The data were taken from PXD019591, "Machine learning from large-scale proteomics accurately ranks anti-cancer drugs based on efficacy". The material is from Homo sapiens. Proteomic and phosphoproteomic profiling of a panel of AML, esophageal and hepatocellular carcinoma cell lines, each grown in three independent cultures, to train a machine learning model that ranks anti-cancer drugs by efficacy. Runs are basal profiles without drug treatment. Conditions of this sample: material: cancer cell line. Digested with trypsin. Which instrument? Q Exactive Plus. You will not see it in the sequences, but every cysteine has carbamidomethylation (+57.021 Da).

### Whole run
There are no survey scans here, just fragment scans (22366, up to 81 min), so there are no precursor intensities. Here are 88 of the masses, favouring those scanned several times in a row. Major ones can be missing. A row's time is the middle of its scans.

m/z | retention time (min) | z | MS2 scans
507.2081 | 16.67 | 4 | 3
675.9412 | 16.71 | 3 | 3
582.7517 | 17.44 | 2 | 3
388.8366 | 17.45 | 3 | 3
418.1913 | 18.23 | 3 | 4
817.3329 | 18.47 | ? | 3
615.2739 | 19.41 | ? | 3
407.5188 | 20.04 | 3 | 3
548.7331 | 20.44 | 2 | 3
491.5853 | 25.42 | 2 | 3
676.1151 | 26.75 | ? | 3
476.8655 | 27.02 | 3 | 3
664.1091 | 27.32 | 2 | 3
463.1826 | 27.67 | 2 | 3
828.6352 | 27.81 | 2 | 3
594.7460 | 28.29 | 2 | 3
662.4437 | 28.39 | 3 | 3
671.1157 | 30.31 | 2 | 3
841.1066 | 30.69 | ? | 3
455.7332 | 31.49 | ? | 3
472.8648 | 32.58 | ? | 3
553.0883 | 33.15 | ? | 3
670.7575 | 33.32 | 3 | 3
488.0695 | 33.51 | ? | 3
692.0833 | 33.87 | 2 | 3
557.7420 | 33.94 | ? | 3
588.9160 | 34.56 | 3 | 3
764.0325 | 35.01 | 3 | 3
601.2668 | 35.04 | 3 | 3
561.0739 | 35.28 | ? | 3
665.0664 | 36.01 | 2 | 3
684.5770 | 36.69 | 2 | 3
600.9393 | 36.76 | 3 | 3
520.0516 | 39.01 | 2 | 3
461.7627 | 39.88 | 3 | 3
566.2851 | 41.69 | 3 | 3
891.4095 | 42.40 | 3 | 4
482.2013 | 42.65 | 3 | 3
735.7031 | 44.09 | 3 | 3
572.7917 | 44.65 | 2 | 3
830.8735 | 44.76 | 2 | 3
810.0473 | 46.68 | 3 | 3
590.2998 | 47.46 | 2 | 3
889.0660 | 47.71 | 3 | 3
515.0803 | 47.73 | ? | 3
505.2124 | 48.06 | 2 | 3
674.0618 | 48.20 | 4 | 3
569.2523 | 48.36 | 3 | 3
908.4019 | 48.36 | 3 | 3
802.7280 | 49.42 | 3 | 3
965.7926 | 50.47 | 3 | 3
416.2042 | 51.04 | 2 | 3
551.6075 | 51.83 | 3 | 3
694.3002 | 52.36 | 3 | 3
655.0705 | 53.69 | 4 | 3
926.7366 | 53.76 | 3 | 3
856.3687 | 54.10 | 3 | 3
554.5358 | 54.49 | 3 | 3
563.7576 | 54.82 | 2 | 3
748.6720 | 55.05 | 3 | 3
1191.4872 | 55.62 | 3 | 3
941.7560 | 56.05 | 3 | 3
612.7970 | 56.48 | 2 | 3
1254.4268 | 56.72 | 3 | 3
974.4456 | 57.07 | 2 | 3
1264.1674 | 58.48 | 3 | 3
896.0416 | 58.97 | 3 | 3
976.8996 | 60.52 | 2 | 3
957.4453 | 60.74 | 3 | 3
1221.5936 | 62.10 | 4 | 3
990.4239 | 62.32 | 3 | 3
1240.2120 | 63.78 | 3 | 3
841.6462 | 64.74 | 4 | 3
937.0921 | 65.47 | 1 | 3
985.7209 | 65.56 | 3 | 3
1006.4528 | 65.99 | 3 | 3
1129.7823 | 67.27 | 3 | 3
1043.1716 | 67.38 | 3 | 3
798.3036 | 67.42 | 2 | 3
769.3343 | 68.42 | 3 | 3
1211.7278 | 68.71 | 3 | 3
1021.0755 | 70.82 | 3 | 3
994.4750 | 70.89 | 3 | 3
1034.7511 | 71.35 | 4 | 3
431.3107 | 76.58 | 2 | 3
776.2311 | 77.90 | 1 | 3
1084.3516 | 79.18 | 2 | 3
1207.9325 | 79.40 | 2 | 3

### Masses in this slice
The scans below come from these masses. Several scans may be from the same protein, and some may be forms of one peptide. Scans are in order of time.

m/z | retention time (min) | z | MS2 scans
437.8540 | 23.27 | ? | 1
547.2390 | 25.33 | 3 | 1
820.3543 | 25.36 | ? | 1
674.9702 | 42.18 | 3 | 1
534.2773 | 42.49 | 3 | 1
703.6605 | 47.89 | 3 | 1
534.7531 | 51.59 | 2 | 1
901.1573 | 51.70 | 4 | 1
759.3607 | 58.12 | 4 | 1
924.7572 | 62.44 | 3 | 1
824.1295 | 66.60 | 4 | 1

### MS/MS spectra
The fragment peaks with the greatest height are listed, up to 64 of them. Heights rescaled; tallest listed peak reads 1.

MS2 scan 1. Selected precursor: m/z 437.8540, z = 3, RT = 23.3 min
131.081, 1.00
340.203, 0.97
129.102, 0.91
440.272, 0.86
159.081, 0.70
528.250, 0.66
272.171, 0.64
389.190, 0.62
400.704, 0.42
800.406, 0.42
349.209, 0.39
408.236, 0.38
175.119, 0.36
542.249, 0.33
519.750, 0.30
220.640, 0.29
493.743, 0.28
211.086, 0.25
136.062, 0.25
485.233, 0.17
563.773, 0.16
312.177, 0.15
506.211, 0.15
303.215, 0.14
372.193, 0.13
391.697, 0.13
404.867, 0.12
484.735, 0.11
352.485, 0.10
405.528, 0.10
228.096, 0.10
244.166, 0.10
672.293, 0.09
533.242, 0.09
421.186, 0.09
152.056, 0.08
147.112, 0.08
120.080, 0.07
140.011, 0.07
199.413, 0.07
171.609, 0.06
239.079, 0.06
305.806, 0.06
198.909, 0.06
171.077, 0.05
Peptide call: SAS[Phospho]WGSTDHRK [confident]
Ion assignments:
131.081, 1.00 [a2]
340.203, 0.97 [?]
129.102, 0.91 [y1-H2O]
440.272, 0.86 [y3]
159.081, 0.70 [?]
528.250, 0.66 [y9-H3PO4 2+]
272.171, 0.64 [?]
389.190, 0.62 [?]
400.704, 0.42 [y7 2+]
800.406, 0.42 [y7]
349.209, 0.39 [?]
408.236, 0.38 [?]
175.119, 0.36 [?]
542.249, 0.33 [?]
519.750, 0.30 [?]
220.640, 0.29 [y3 2+]
493.743, 0.28 [y8 2+]
211.086, 0.25 [?]
136.062, 0.25 [?]
485.233, 0.17 [y8-NH3 2+]
563.773, 0.16 [y10-H3PO4 2+]
312.177, 0.15 [?]
506.211, 0.15 [?]
303.215, 0.14 [y2]
372.193, 0.13 [y6 2+]
391.697, 0.13 [y7-H2O 2+]
404.867, 0.12 [?]
484.735, 0.11 [y8-H2O 2+]
352.485, 0.10 [?]
405.528, 0.10 [?]
228.096, 0.10 [b3-H3PO4]
244.166, 0.10 [?]
672.293, 0.09 [?]
533.242, 0.09 [?]
421.186, 0.09 [?]
152.056, 0.08 [?]
147.112, 0.08 [y1]
120.080, 0.07 [?]
140.011, 0.07 [?]
199.413, 0.07 [?]
171.609, 0.06 [?]
239.079, 0.06 [?]
305.806, 0.06 [?]
198.909, 0.06 [?]
171.077, 0.05 [?]

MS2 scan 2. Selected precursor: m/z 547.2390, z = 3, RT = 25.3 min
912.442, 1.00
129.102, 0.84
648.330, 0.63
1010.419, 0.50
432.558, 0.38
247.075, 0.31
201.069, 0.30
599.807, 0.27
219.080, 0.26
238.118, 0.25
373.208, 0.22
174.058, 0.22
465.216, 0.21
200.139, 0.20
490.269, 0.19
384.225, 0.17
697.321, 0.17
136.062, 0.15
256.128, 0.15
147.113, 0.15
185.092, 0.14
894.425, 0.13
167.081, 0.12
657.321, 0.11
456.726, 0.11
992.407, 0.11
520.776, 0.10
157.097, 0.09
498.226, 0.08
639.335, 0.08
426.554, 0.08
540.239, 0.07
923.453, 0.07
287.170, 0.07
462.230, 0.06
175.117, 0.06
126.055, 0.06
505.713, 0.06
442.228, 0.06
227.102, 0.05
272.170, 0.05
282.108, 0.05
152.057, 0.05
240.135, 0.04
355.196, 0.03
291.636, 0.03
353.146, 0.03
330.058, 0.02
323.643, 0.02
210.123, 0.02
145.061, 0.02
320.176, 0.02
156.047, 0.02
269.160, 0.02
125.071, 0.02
Peptide call: MDPSAKPSASQS[Phospho]PEK [fairly confident]; or MDPSAKPSAS[Phospho]QSPEK [doubtful]
Ion assignments for the first candidate:
912.442, 1.00 [y9-H3PO4]
129.102, 0.84 [y1-H2O]
648.330, 0.63 [y13-H3PO4 2+]
1010.419, 0.50 [y9]
432.558, 0.38 [?]
247.075, 0.31 [b2]
201.069, 0.30 [?]
599.807, 0.27 [y12-H3PO4 2+]
219.080, 0.26 [a2]
238.118, 0.25 [PSA-H2O internal]
373.208, 0.22 [y3]
174.058, 0.22 [?]
465.216, 0.21 [y13 3+]
200.139, 0.20 [AK internal]
490.269, 0.19 [?]
384.225, 0.17 [PSAK internal]
697.321, 0.17 [y13 2+]
136.062, 0.15 [?]
256.128, 0.15 [PSA internal]
147.113, 0.15 [y1]
185.092, 0.14 [PS internal]
894.425, 0.13 [?]
167.081, 0.12 [PS-H2O internal]
657.321, 0.11 [y6-H3PO4]
456.726, 0.11 [y9-H3PO4 2+]
992.407, 0.11 [y9-H2O]
520.776, 0.10 [y10-H3PO4 2+]
157.097, 0.09 [PS-CO internal]
498.226, 0.08 [?]
639.335, 0.08 [?]
426.554, 0.08 [?]
540.239, 0.07 [?]
923.453, 0.07 [?]
287.170, 0.07 [SAK internal]
462.230, 0.06 [?]
175.117, 0.06 [?]
126.055, 0.06 [?]
505.713, 0.06 [y9 2+]
442.228, 0.06 [y4-H3PO4]
227.102, 0.05 [PE internal]
272.170, 0.05 [?]
282.108, 0.05 [?]
152.057, 0.05 [?]
240.135, 0.04 [?]
355.196, 0.03 [y3-H2O]
291.636, 0.03 [?]
353.146, 0.03 [?]
330.058, 0.02 [?]
323.643, 0.02 [?]
210.123, 0.02 [?]
145.061, 0.02 [?]
320.176, 0.02 [?]
156.047, 0.02 [?]
269.160, 0.02 [SAK-H2O internal]
125.071, 0.02 [?]

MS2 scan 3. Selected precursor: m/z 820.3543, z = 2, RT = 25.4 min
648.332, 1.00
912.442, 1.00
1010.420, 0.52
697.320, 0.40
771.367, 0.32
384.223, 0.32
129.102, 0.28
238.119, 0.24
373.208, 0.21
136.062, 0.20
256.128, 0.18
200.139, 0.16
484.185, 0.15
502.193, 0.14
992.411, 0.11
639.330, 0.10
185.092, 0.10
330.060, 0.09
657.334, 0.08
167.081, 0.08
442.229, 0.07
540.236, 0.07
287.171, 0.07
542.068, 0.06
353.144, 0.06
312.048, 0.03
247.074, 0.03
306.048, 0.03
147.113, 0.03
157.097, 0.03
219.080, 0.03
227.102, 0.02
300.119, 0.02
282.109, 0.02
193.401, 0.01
Same neutral mass as scan 2, in a different charge state and at about the same time. Recurring here: scan 2's b2, y1, y3, y9 and y13 2+.
Peptide call: MDPSAKPSASQS[Phospho]PEK [leaning]; or MDPSAKPSAS[Phospho]QSPEK [doubtful]
Ion assignments for the first candidate:
648.332, 1.00 [y13-H3PO4 2+]
912.442, 1.00 [y9-H3PO4]
1010.420, 0.52 [y9]
697.320, 0.40 [y13 2+]
771.367, 0.32 [p-H3PO4 2+]
384.223, 0.32 [PSAK internal]
129.102, 0.28 [y1-H2O]
238.119, 0.24 [PSA-H2O internal]
373.208, 0.21 [y3]
136.062, 0.20 [?]
256.128, 0.18 [PSA internal]
200.139, 0.16 [AK internal]
484.185, 0.15 [b5-H2O]
502.193, 0.14 [b5]
992.411, 0.11 [y9-H2O]
639.330, 0.10 [?]
185.092, 0.10 [PS internal]
330.060, 0.09 [?]
657.334, 0.08 [?]
167.081, 0.08 [PS-H2O internal]
442.229, 0.07 [y4-H3PO4]
540.236, 0.07 [?]
287.171, 0.07 [SAK internal]
542.068, 0.06 [?]
353.144, 0.06 [?]
312.048, 0.03 [?]
247.074, 0.03 [b2]
306.048, 0.03 [?]
147.113, 0.03 [y1]
157.097, 0.03 [PS-CO internal]
219.080, 0.03 [a2]
227.102, 0.02 [PE internal]
300.119, 0.02 [DPS internal]
282.109, 0.02 [DPS-H2O internal]
193.401, 0.01 [?]

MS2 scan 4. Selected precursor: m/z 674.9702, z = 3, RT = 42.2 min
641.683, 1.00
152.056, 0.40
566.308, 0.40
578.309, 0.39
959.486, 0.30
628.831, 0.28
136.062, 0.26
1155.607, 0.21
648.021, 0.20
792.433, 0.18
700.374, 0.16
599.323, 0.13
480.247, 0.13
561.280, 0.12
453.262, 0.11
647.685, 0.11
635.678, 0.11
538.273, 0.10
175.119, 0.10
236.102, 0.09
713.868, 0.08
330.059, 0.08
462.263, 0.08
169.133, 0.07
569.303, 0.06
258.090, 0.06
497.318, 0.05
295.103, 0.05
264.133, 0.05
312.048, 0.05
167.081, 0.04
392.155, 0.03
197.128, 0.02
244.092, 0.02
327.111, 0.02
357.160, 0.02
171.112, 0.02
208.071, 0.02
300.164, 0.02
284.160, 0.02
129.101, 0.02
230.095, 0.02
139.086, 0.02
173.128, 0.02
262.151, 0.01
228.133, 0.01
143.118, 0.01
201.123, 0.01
Peptide call: ENS[Phospho]PCVTPVSTATHSLSR [confident]
Ion assignments:
641.683, 1.00 [?]
152.056, 0.40 [?]
566.308, 0.40 [?]
578.309, 0.39 [y11 2+]
959.486, 0.30 [y9]
628.831, 0.28 [y12 2+]
136.062, 0.26 [?]
1155.607, 0.21 [y11]
648.021, 0.20 [?]
792.433, 0.18 [?]
700.374, 0.16 [y6]
599.323, 0.13 [y5]
480.247, 0.13 [y9 2+]
561.280, 0.12 [?]
453.262, 0.11 [?]
647.685, 0.11 [?]
635.678, 0.11 [?]
538.273, 0.10 [y15 3+]
175.119, 0.10 [y1]
236.102, 0.09 [?]
713.868, 0.08 [?]
330.059, 0.08 [?]
462.263, 0.08 [y4]
169.133, 0.07 [?]
569.303, 0.06 [y11-H2O 2+]
258.090, 0.06 [?]
497.318, 0.05 [?]
295.103, 0.05 [?]
264.133, 0.05 [?]
312.048, 0.05 [?]
167.081, 0.04 [?]
392.155, 0.03 [?]
197.128, 0.02 [?]
244.092, 0.02 [b2]
327.111, 0.02 [?]
357.160, 0.02 [PCV internal]
171.112, 0.02 [?]
208.071, 0.02 [?]
300.164, 0.02 [y5 2+]
284.160, 0.02 [PVS internal]
129.101, 0.02 [?]
230.095, 0.02 [?]
139.086, 0.02 [?]
173.128, 0.02 [?]
262.151, 0.01 [y2]
228.133, 0.01 [?]
143.118, 0.01 [?]
201.123, 0.01 [?]

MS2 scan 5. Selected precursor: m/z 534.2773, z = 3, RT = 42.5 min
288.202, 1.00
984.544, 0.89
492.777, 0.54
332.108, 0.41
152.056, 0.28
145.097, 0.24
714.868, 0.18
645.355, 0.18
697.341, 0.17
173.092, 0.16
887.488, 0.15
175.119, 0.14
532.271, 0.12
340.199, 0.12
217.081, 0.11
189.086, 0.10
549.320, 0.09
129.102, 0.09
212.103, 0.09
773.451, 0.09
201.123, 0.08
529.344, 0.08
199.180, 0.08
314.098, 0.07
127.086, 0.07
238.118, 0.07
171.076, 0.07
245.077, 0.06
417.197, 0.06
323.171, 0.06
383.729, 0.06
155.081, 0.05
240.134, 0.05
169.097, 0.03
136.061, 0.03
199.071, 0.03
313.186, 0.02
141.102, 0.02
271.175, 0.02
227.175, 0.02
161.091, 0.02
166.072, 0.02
Peptide call: ATSEDIPNKIEDLR [confident]
Ion assignments:
288.202, 1.00 [y2]
984.544, 0.89 [y8]
492.777, 0.54 [y8 2+]
332.108, 0.41 [SED internal]
152.056, 0.28 [?]
145.097, 0.24 [a2]
714.868, 0.18 [y12 2+]
645.355, 0.18 [y5]
697.341, 0.17 [?]
173.092, 0.16 [b2]
887.488, 0.15 [y7]
175.119, 0.14 [y1]
532.271, 0.12 [y4]
340.199, 0.12 [PNK internal]
217.081, 0.11 [SE internal]
189.086, 0.10 [TS internal]
549.320, 0.09 [y9 2+]
129.102, 0.09 [?]
212.103, 0.09 [PN internal]
773.451, 0.09 [y6]
201.123, 0.08 [?]
529.344, 0.08 [?]
199.180, 0.08 [?]
314.098, 0.07 [SED-H2O internal]
127.086, 0.07 [?]
238.118, 0.07 [?]
171.076, 0.07 [TS-H2O internal]
245.077, 0.06 [ED internal]
417.197, 0.06 [?]
323.171, 0.06 [?]
383.729, 0.06 [?]
155.081, 0.05 [b2-H2O]
240.134, 0.05 [?]
169.097, 0.03 [?]
136.061, 0.03 [?]
199.071, 0.03 [SE-H2O internal]
313.186, 0.02 [?]
141.102, 0.02 [?]
271.175, 0.02 [y2-NH3]
227.175, 0.02 [?]
161.091, 0.02 [TS-CO internal]
166.072, 0.02 [?]

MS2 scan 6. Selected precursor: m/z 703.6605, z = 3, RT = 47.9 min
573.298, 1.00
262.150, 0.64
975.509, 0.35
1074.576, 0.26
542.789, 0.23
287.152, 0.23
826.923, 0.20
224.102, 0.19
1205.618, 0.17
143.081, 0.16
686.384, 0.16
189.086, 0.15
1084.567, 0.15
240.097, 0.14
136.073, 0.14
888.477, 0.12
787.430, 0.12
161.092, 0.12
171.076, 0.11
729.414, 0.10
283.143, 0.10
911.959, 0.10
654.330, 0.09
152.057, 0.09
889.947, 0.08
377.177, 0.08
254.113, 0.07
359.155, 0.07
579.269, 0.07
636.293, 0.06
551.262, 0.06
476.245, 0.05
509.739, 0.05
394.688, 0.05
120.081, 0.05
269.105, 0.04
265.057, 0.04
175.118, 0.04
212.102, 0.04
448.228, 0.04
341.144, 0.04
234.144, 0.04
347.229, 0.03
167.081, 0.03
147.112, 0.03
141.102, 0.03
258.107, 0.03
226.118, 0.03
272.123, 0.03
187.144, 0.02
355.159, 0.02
Peptide call: STST[Phospho]PNVHMVSTTLPVDSR [leaning]; or STS[Phospho]TPNVHMVSTTLPVDSR [doubtful]
Ion assignments for the first candidate:
573.298, 1.00 [y5]
262.150, 0.64 [y2]
975.509, 0.35 [y9]
1074.576, 0.26 [y10]
542.789, 0.23 [?]
287.152, 0.23 [y5 2+]
826.923, 0.20 [y15 2+]
224.102, 0.19 [?]
1205.618, 0.17 [y11]
143.081, 0.16 [?]
686.384, 0.16 [y6]
189.086, 0.15 [b2]
1084.567, 0.15 [?]
240.097, 0.14 [?]
136.073, 0.14 [?]
888.477, 0.12 [y8]
787.430, 0.12 [y7]
161.092, 0.12 [a2]
171.076, 0.11 [b2-H2O]
729.414, 0.10 [?]
283.143, 0.10 [?]
911.959, 0.10 [y17-H3PO4 2+]
654.330, 0.09 [?]
152.057, 0.09 [?]
889.947, 0.08 [?]
377.177, 0.08 [y3]
254.113, 0.07 [?]
359.155, 0.07 [b4-H3PO4]
579.269, 0.07 [PNVHM internal]
636.293, 0.06 [?]
551.262, 0.06 [?]
476.245, 0.05 [y4]
509.739, 0.05 [?]
394.688, 0.05 [?]
120.081, 0.05 [?]
269.105, 0.04 [HM internal]
265.057, 0.04 [?]
175.118, 0.04 [y1]
212.102, 0.04 [PN internal]
448.228, 0.04 [PNVH internal]
341.144, 0.04 [?]
234.144, 0.04 [?]
347.229, 0.03 [?]
167.081, 0.03 [?]
147.112, 0.03 [?]
141.102, 0.03 [?]
258.107, 0.03 [b3-H2O]
226.118, 0.03 [?]
272.123, 0.03 [?]
187.144, 0.02 [?]
355.159, 0.02 [?]

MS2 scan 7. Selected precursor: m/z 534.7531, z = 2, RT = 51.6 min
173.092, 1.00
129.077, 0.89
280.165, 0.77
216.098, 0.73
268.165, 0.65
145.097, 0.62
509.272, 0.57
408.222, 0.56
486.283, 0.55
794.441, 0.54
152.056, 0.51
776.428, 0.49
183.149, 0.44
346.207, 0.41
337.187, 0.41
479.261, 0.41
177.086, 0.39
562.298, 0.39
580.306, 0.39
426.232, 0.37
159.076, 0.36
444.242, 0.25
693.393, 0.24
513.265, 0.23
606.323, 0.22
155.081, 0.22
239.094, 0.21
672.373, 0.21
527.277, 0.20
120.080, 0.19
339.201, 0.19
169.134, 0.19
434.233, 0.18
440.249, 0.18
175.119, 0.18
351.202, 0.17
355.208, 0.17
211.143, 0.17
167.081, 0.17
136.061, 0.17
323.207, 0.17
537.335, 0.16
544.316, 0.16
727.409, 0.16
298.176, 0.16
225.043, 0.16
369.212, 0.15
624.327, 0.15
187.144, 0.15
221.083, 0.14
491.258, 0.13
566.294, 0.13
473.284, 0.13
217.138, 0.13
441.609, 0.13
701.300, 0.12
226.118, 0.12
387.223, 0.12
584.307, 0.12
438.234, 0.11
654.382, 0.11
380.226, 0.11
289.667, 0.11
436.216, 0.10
Peptide call: unidentified

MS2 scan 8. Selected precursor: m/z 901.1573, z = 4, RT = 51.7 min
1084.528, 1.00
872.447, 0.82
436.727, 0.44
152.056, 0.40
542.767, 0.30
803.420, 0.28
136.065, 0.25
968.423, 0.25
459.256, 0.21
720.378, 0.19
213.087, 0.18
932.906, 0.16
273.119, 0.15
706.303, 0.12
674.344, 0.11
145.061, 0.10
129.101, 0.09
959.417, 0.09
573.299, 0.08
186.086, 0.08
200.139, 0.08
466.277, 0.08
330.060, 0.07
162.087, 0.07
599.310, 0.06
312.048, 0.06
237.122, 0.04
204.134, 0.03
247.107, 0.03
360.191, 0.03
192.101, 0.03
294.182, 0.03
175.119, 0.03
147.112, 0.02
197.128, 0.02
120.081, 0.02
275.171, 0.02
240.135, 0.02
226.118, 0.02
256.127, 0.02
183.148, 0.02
Peptide call: YT[Phospho]LENKEEGSLSDTEADAVSGQLPDPTTNPSAGK [doubtful]; or YTLENKEEGS[Phospho]LSDTEADAVSGQLPDPTTNPSAGK [doubtful]; or YTLENKEEGSLS[Phospho]DTEADAVSGQLPDPTTNPSAGK [doubtful]; or YTLENKEEGSLSDT[Phospho]EADAVSGQLPDPTTNPSAGK [doubtful]
Ion assignments for the first candidate:
1084.528, 1.00 [y11]
872.447, 0.82 [y9]
436.727, 0.44 [y9 2+]
152.056, 0.40 [?]
542.767, 0.30 [y11 2+]
803.420, 0.28 [?]
136.065, 0.25 [?]
968.423, 0.25 [b18-H3PO4 2+]
459.256, 0.21 [y5]
720.378, 0.19 [?]
213.087, 0.18 [PD internal]
932.906, 0.16 [b17-H3PO4 2+]
273.119, 0.15 [SGQ internal]
706.303, 0.12 [?]
674.344, 0.11 [y7]
145.061, 0.10 [GS internal]
129.101, 0.09 [y1-H2O]
959.417, 0.09 [?]
573.299, 0.08 [y6]
186.086, 0.08 [GQ internal]
200.139, 0.08 [?]
466.277, 0.08 [?]
330.060, 0.07 [?]
162.087, 0.07 [?]
599.310, 0.06 [y12 2+]
312.048, 0.06 [?]
237.122, 0.04 [?]
204.134, 0.03 [y2]
247.107, 0.03 [b2-H3PO4]
360.191, 0.03 [b3-H3PO4]
192.101, 0.03 [?]
294.182, 0.03 [?]
175.119, 0.03 [?]
147.112, 0.02 [y1]
197.128, 0.02 [?]
120.081, 0.02 [?]
275.171, 0.02 [y3]
240.135, 0.02 [?]
226.118, 0.02 [?]
256.127, 0.02 [PSA internal]
183.148, 0.02 [?]

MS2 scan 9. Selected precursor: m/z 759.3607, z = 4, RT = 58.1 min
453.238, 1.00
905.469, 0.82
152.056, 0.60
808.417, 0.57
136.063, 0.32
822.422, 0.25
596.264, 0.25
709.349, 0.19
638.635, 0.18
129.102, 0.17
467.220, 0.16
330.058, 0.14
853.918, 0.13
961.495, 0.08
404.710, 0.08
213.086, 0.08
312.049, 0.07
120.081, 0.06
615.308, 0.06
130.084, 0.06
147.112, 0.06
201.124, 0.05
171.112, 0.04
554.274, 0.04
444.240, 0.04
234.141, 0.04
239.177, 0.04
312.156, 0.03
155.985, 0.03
Peptide call: [Acetyl]-STVHEILCKLS[Phospho]LEGDHSTPPSAYGSVK [leaning]; or [Acetyl]-STVHEILCKLSLEGDHST[Phospho]PPSAYGSVK [doubtful]; or [Acetyl]-STVHEILCKLSLEGDHS[Phospho]TPPSAYGSVK [doubtful]
Ion assignments for the first candidate:
453.238, 1.00 [y9 2+]
905.469, 0.82 [y9]
152.056, 0.60 [?]
808.417, 0.57 [y8]
136.063, 0.32 [?]
822.422, 0.25 [b7]
596.264, 0.25 [b5]
709.349, 0.19 [b6]
638.635, 0.18 [?]
129.102, 0.17 [y1-H2O]
467.220, 0.16 [b4]
330.058, 0.14 [?]
853.918, 0.13 [b15-H3PO4 2+]
961.495, 0.08 [?]
404.710, 0.08 [y8 2+]
213.086, 0.08 [b2-H2O]
312.049, 0.07 [?]
120.081, 0.06 [?]
615.308, 0.06 [?]
130.084, 0.06 [y1-NH3]
147.112, 0.06 [y1]
201.124, 0.05 [TV internal]
171.112, 0.04 [?]
554.274, 0.04 [?]
444.240, 0.04 [?]
234.141, 0.04 [?]
239.177, 0.04 [?]
312.156, 0.03 [b3-H2O]
155.985, 0.03 [?]

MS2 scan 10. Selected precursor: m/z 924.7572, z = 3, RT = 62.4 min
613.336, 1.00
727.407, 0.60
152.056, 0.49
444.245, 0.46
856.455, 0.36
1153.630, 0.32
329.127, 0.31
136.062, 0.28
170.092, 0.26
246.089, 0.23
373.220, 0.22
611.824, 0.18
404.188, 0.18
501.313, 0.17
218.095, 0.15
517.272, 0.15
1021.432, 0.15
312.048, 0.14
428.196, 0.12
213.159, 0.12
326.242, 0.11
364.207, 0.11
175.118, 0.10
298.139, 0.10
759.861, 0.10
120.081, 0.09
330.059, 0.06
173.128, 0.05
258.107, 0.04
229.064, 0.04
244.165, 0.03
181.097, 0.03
Peptide call: NMTVEQLLTGS[Phospho]PTS[Phospho]PTVEPEKPTR [tentative]; or NMT[Phospho]VEQLLTGSPTS[Phospho]PTVEPEKPTR [doubtful]; or NMTVEQLLT[Phospho]GSPTS[Phospho]PTVEPEKPTR [doubtful]
Ion assignments for the first candidate:
613.336, 1.00 [?]
727.407, 0.60 [y6]
152.056, 0.49 [?]
444.245, 0.46 [?]
856.455, 0.36 [y7]
1153.630, 0.32 [?]
329.127, 0.31 [b3-H2O]
136.062, 0.28 [?]
170.092, 0.26 [?]
246.089, 0.23 [b2]
373.220, 0.22 [y3]
611.824, 0.18 [y11-H3PO4 2+]
404.188, 0.18 [?]
501.313, 0.17 [y4]
218.095, 0.15 [a2]
517.272, 0.15 [?]
1021.432, 0.15 [?]
312.048, 0.14 [?]
428.196, 0.12 [b4-H2O]
213.159, 0.12 [?]
326.242, 0.11 [?]
364.207, 0.11 [y6 2+]
175.118, 0.10 [y1]
298.139, 0.10 [?]
759.861, 0.10 [y13 2+]
120.081, 0.09 [?]
330.059, 0.06 [?]
173.128, 0.05 [?]
258.107, 0.04 [EQ internal]
229.064, 0.04 [b2-NH3]
244.165, 0.03 [?]
181.097, 0.03 [?]

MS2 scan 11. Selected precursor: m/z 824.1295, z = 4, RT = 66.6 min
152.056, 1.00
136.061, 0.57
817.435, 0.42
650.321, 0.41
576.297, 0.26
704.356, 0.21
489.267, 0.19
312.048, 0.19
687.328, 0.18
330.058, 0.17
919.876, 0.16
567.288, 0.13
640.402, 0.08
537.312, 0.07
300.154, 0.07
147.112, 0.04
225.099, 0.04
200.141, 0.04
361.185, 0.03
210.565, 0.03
Peptide call: HSVTAAT[Phospho]PPPS[Phospho]PTSGESGDLLSNLLQSPSSAK [tentative]; or HSVTAAT[Phospho]PPPSPTS[Phospho]GESGDLLSNLLQSPSSAK [doubtful]; or HSVTAAT[Phospho]PPPSPTSGES[Phospho]GDLLSNLLQSPSSAK [doubtful]; or HSVTAAT[Phospho]PPPSPTSGESGDLLS[Phospho]NLLQSPSSAK [doubtful]
Ion assignments for the first candidate:
152.056, 1.00 [?]
136.061, 0.57 [?]
817.435, 0.42 [y8]
650.321, 0.41 [b7-H3PO4]
576.297, 0.26 [y6]
704.356, 0.21 [y7]
489.267, 0.19 [y5]
312.048, 0.19 [?]
687.328, 0.18 [y7-NH3]
330.058, 0.17 [?]
919.876, 0.16 [b19-H3PO4 2+]
567.288, 0.13 [b6]
640.402, 0.08 [?]
537.312, 0.07 [?]
300.154, 0.07 [?]
147.112, 0.04 [y1]
225.099, 0.04 [b2]
200.141, 0.04 [y2-H2O]
361.185, 0.03 [?]
210.565, 0.03 [?]

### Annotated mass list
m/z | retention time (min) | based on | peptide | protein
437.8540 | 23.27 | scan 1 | SAS[Phospho]WGSTDHRK | FAM117A
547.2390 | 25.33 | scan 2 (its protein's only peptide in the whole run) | MDPSAKPSASQS[Phospho]PEK (site uncertain) | SOX11 (rests on one peptide)
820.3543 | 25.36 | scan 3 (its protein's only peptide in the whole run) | MDPSAKPSASQS[Phospho]PEK (site uncertain) | SOX11 (rests on one peptide)
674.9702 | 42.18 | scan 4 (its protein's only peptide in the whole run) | ENS[Phospho]PCVTPVSTATHSLSR | RBL2 (rests on one peptide)
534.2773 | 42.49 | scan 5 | ATSEDIPNKIEDLR | GAPVD1
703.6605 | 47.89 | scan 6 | STST[Phospho]PNVHMVSTTLPVDSR (site uncertain) | RAF1
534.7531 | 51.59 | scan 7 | not assigned | -
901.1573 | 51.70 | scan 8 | YT[Phospho]LENKEEGSLSDTEADAVSGQLPDPTTNPSAGK (site uncertain) | LRRC47
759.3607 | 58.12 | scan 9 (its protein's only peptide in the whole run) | [Acetyl]-STVHEILCKLS[Phospho]LEGDHSTPPSAYGSVK (site uncertain) | ANXA2 (or a close relative) (rests on one peptide)
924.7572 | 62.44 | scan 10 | NMTVEQLLTGS[Phospho]PTS[Phospho]PTVEPEKPTR (site uncertain) | UBE2O
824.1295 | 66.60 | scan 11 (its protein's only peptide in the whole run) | HSVTAAT[Phospho]PPPS[Phospho]PTSGESGDLLSNLLQSPSSAK (only a guess) | XPO6, if the peptide is right (rests on one peptide)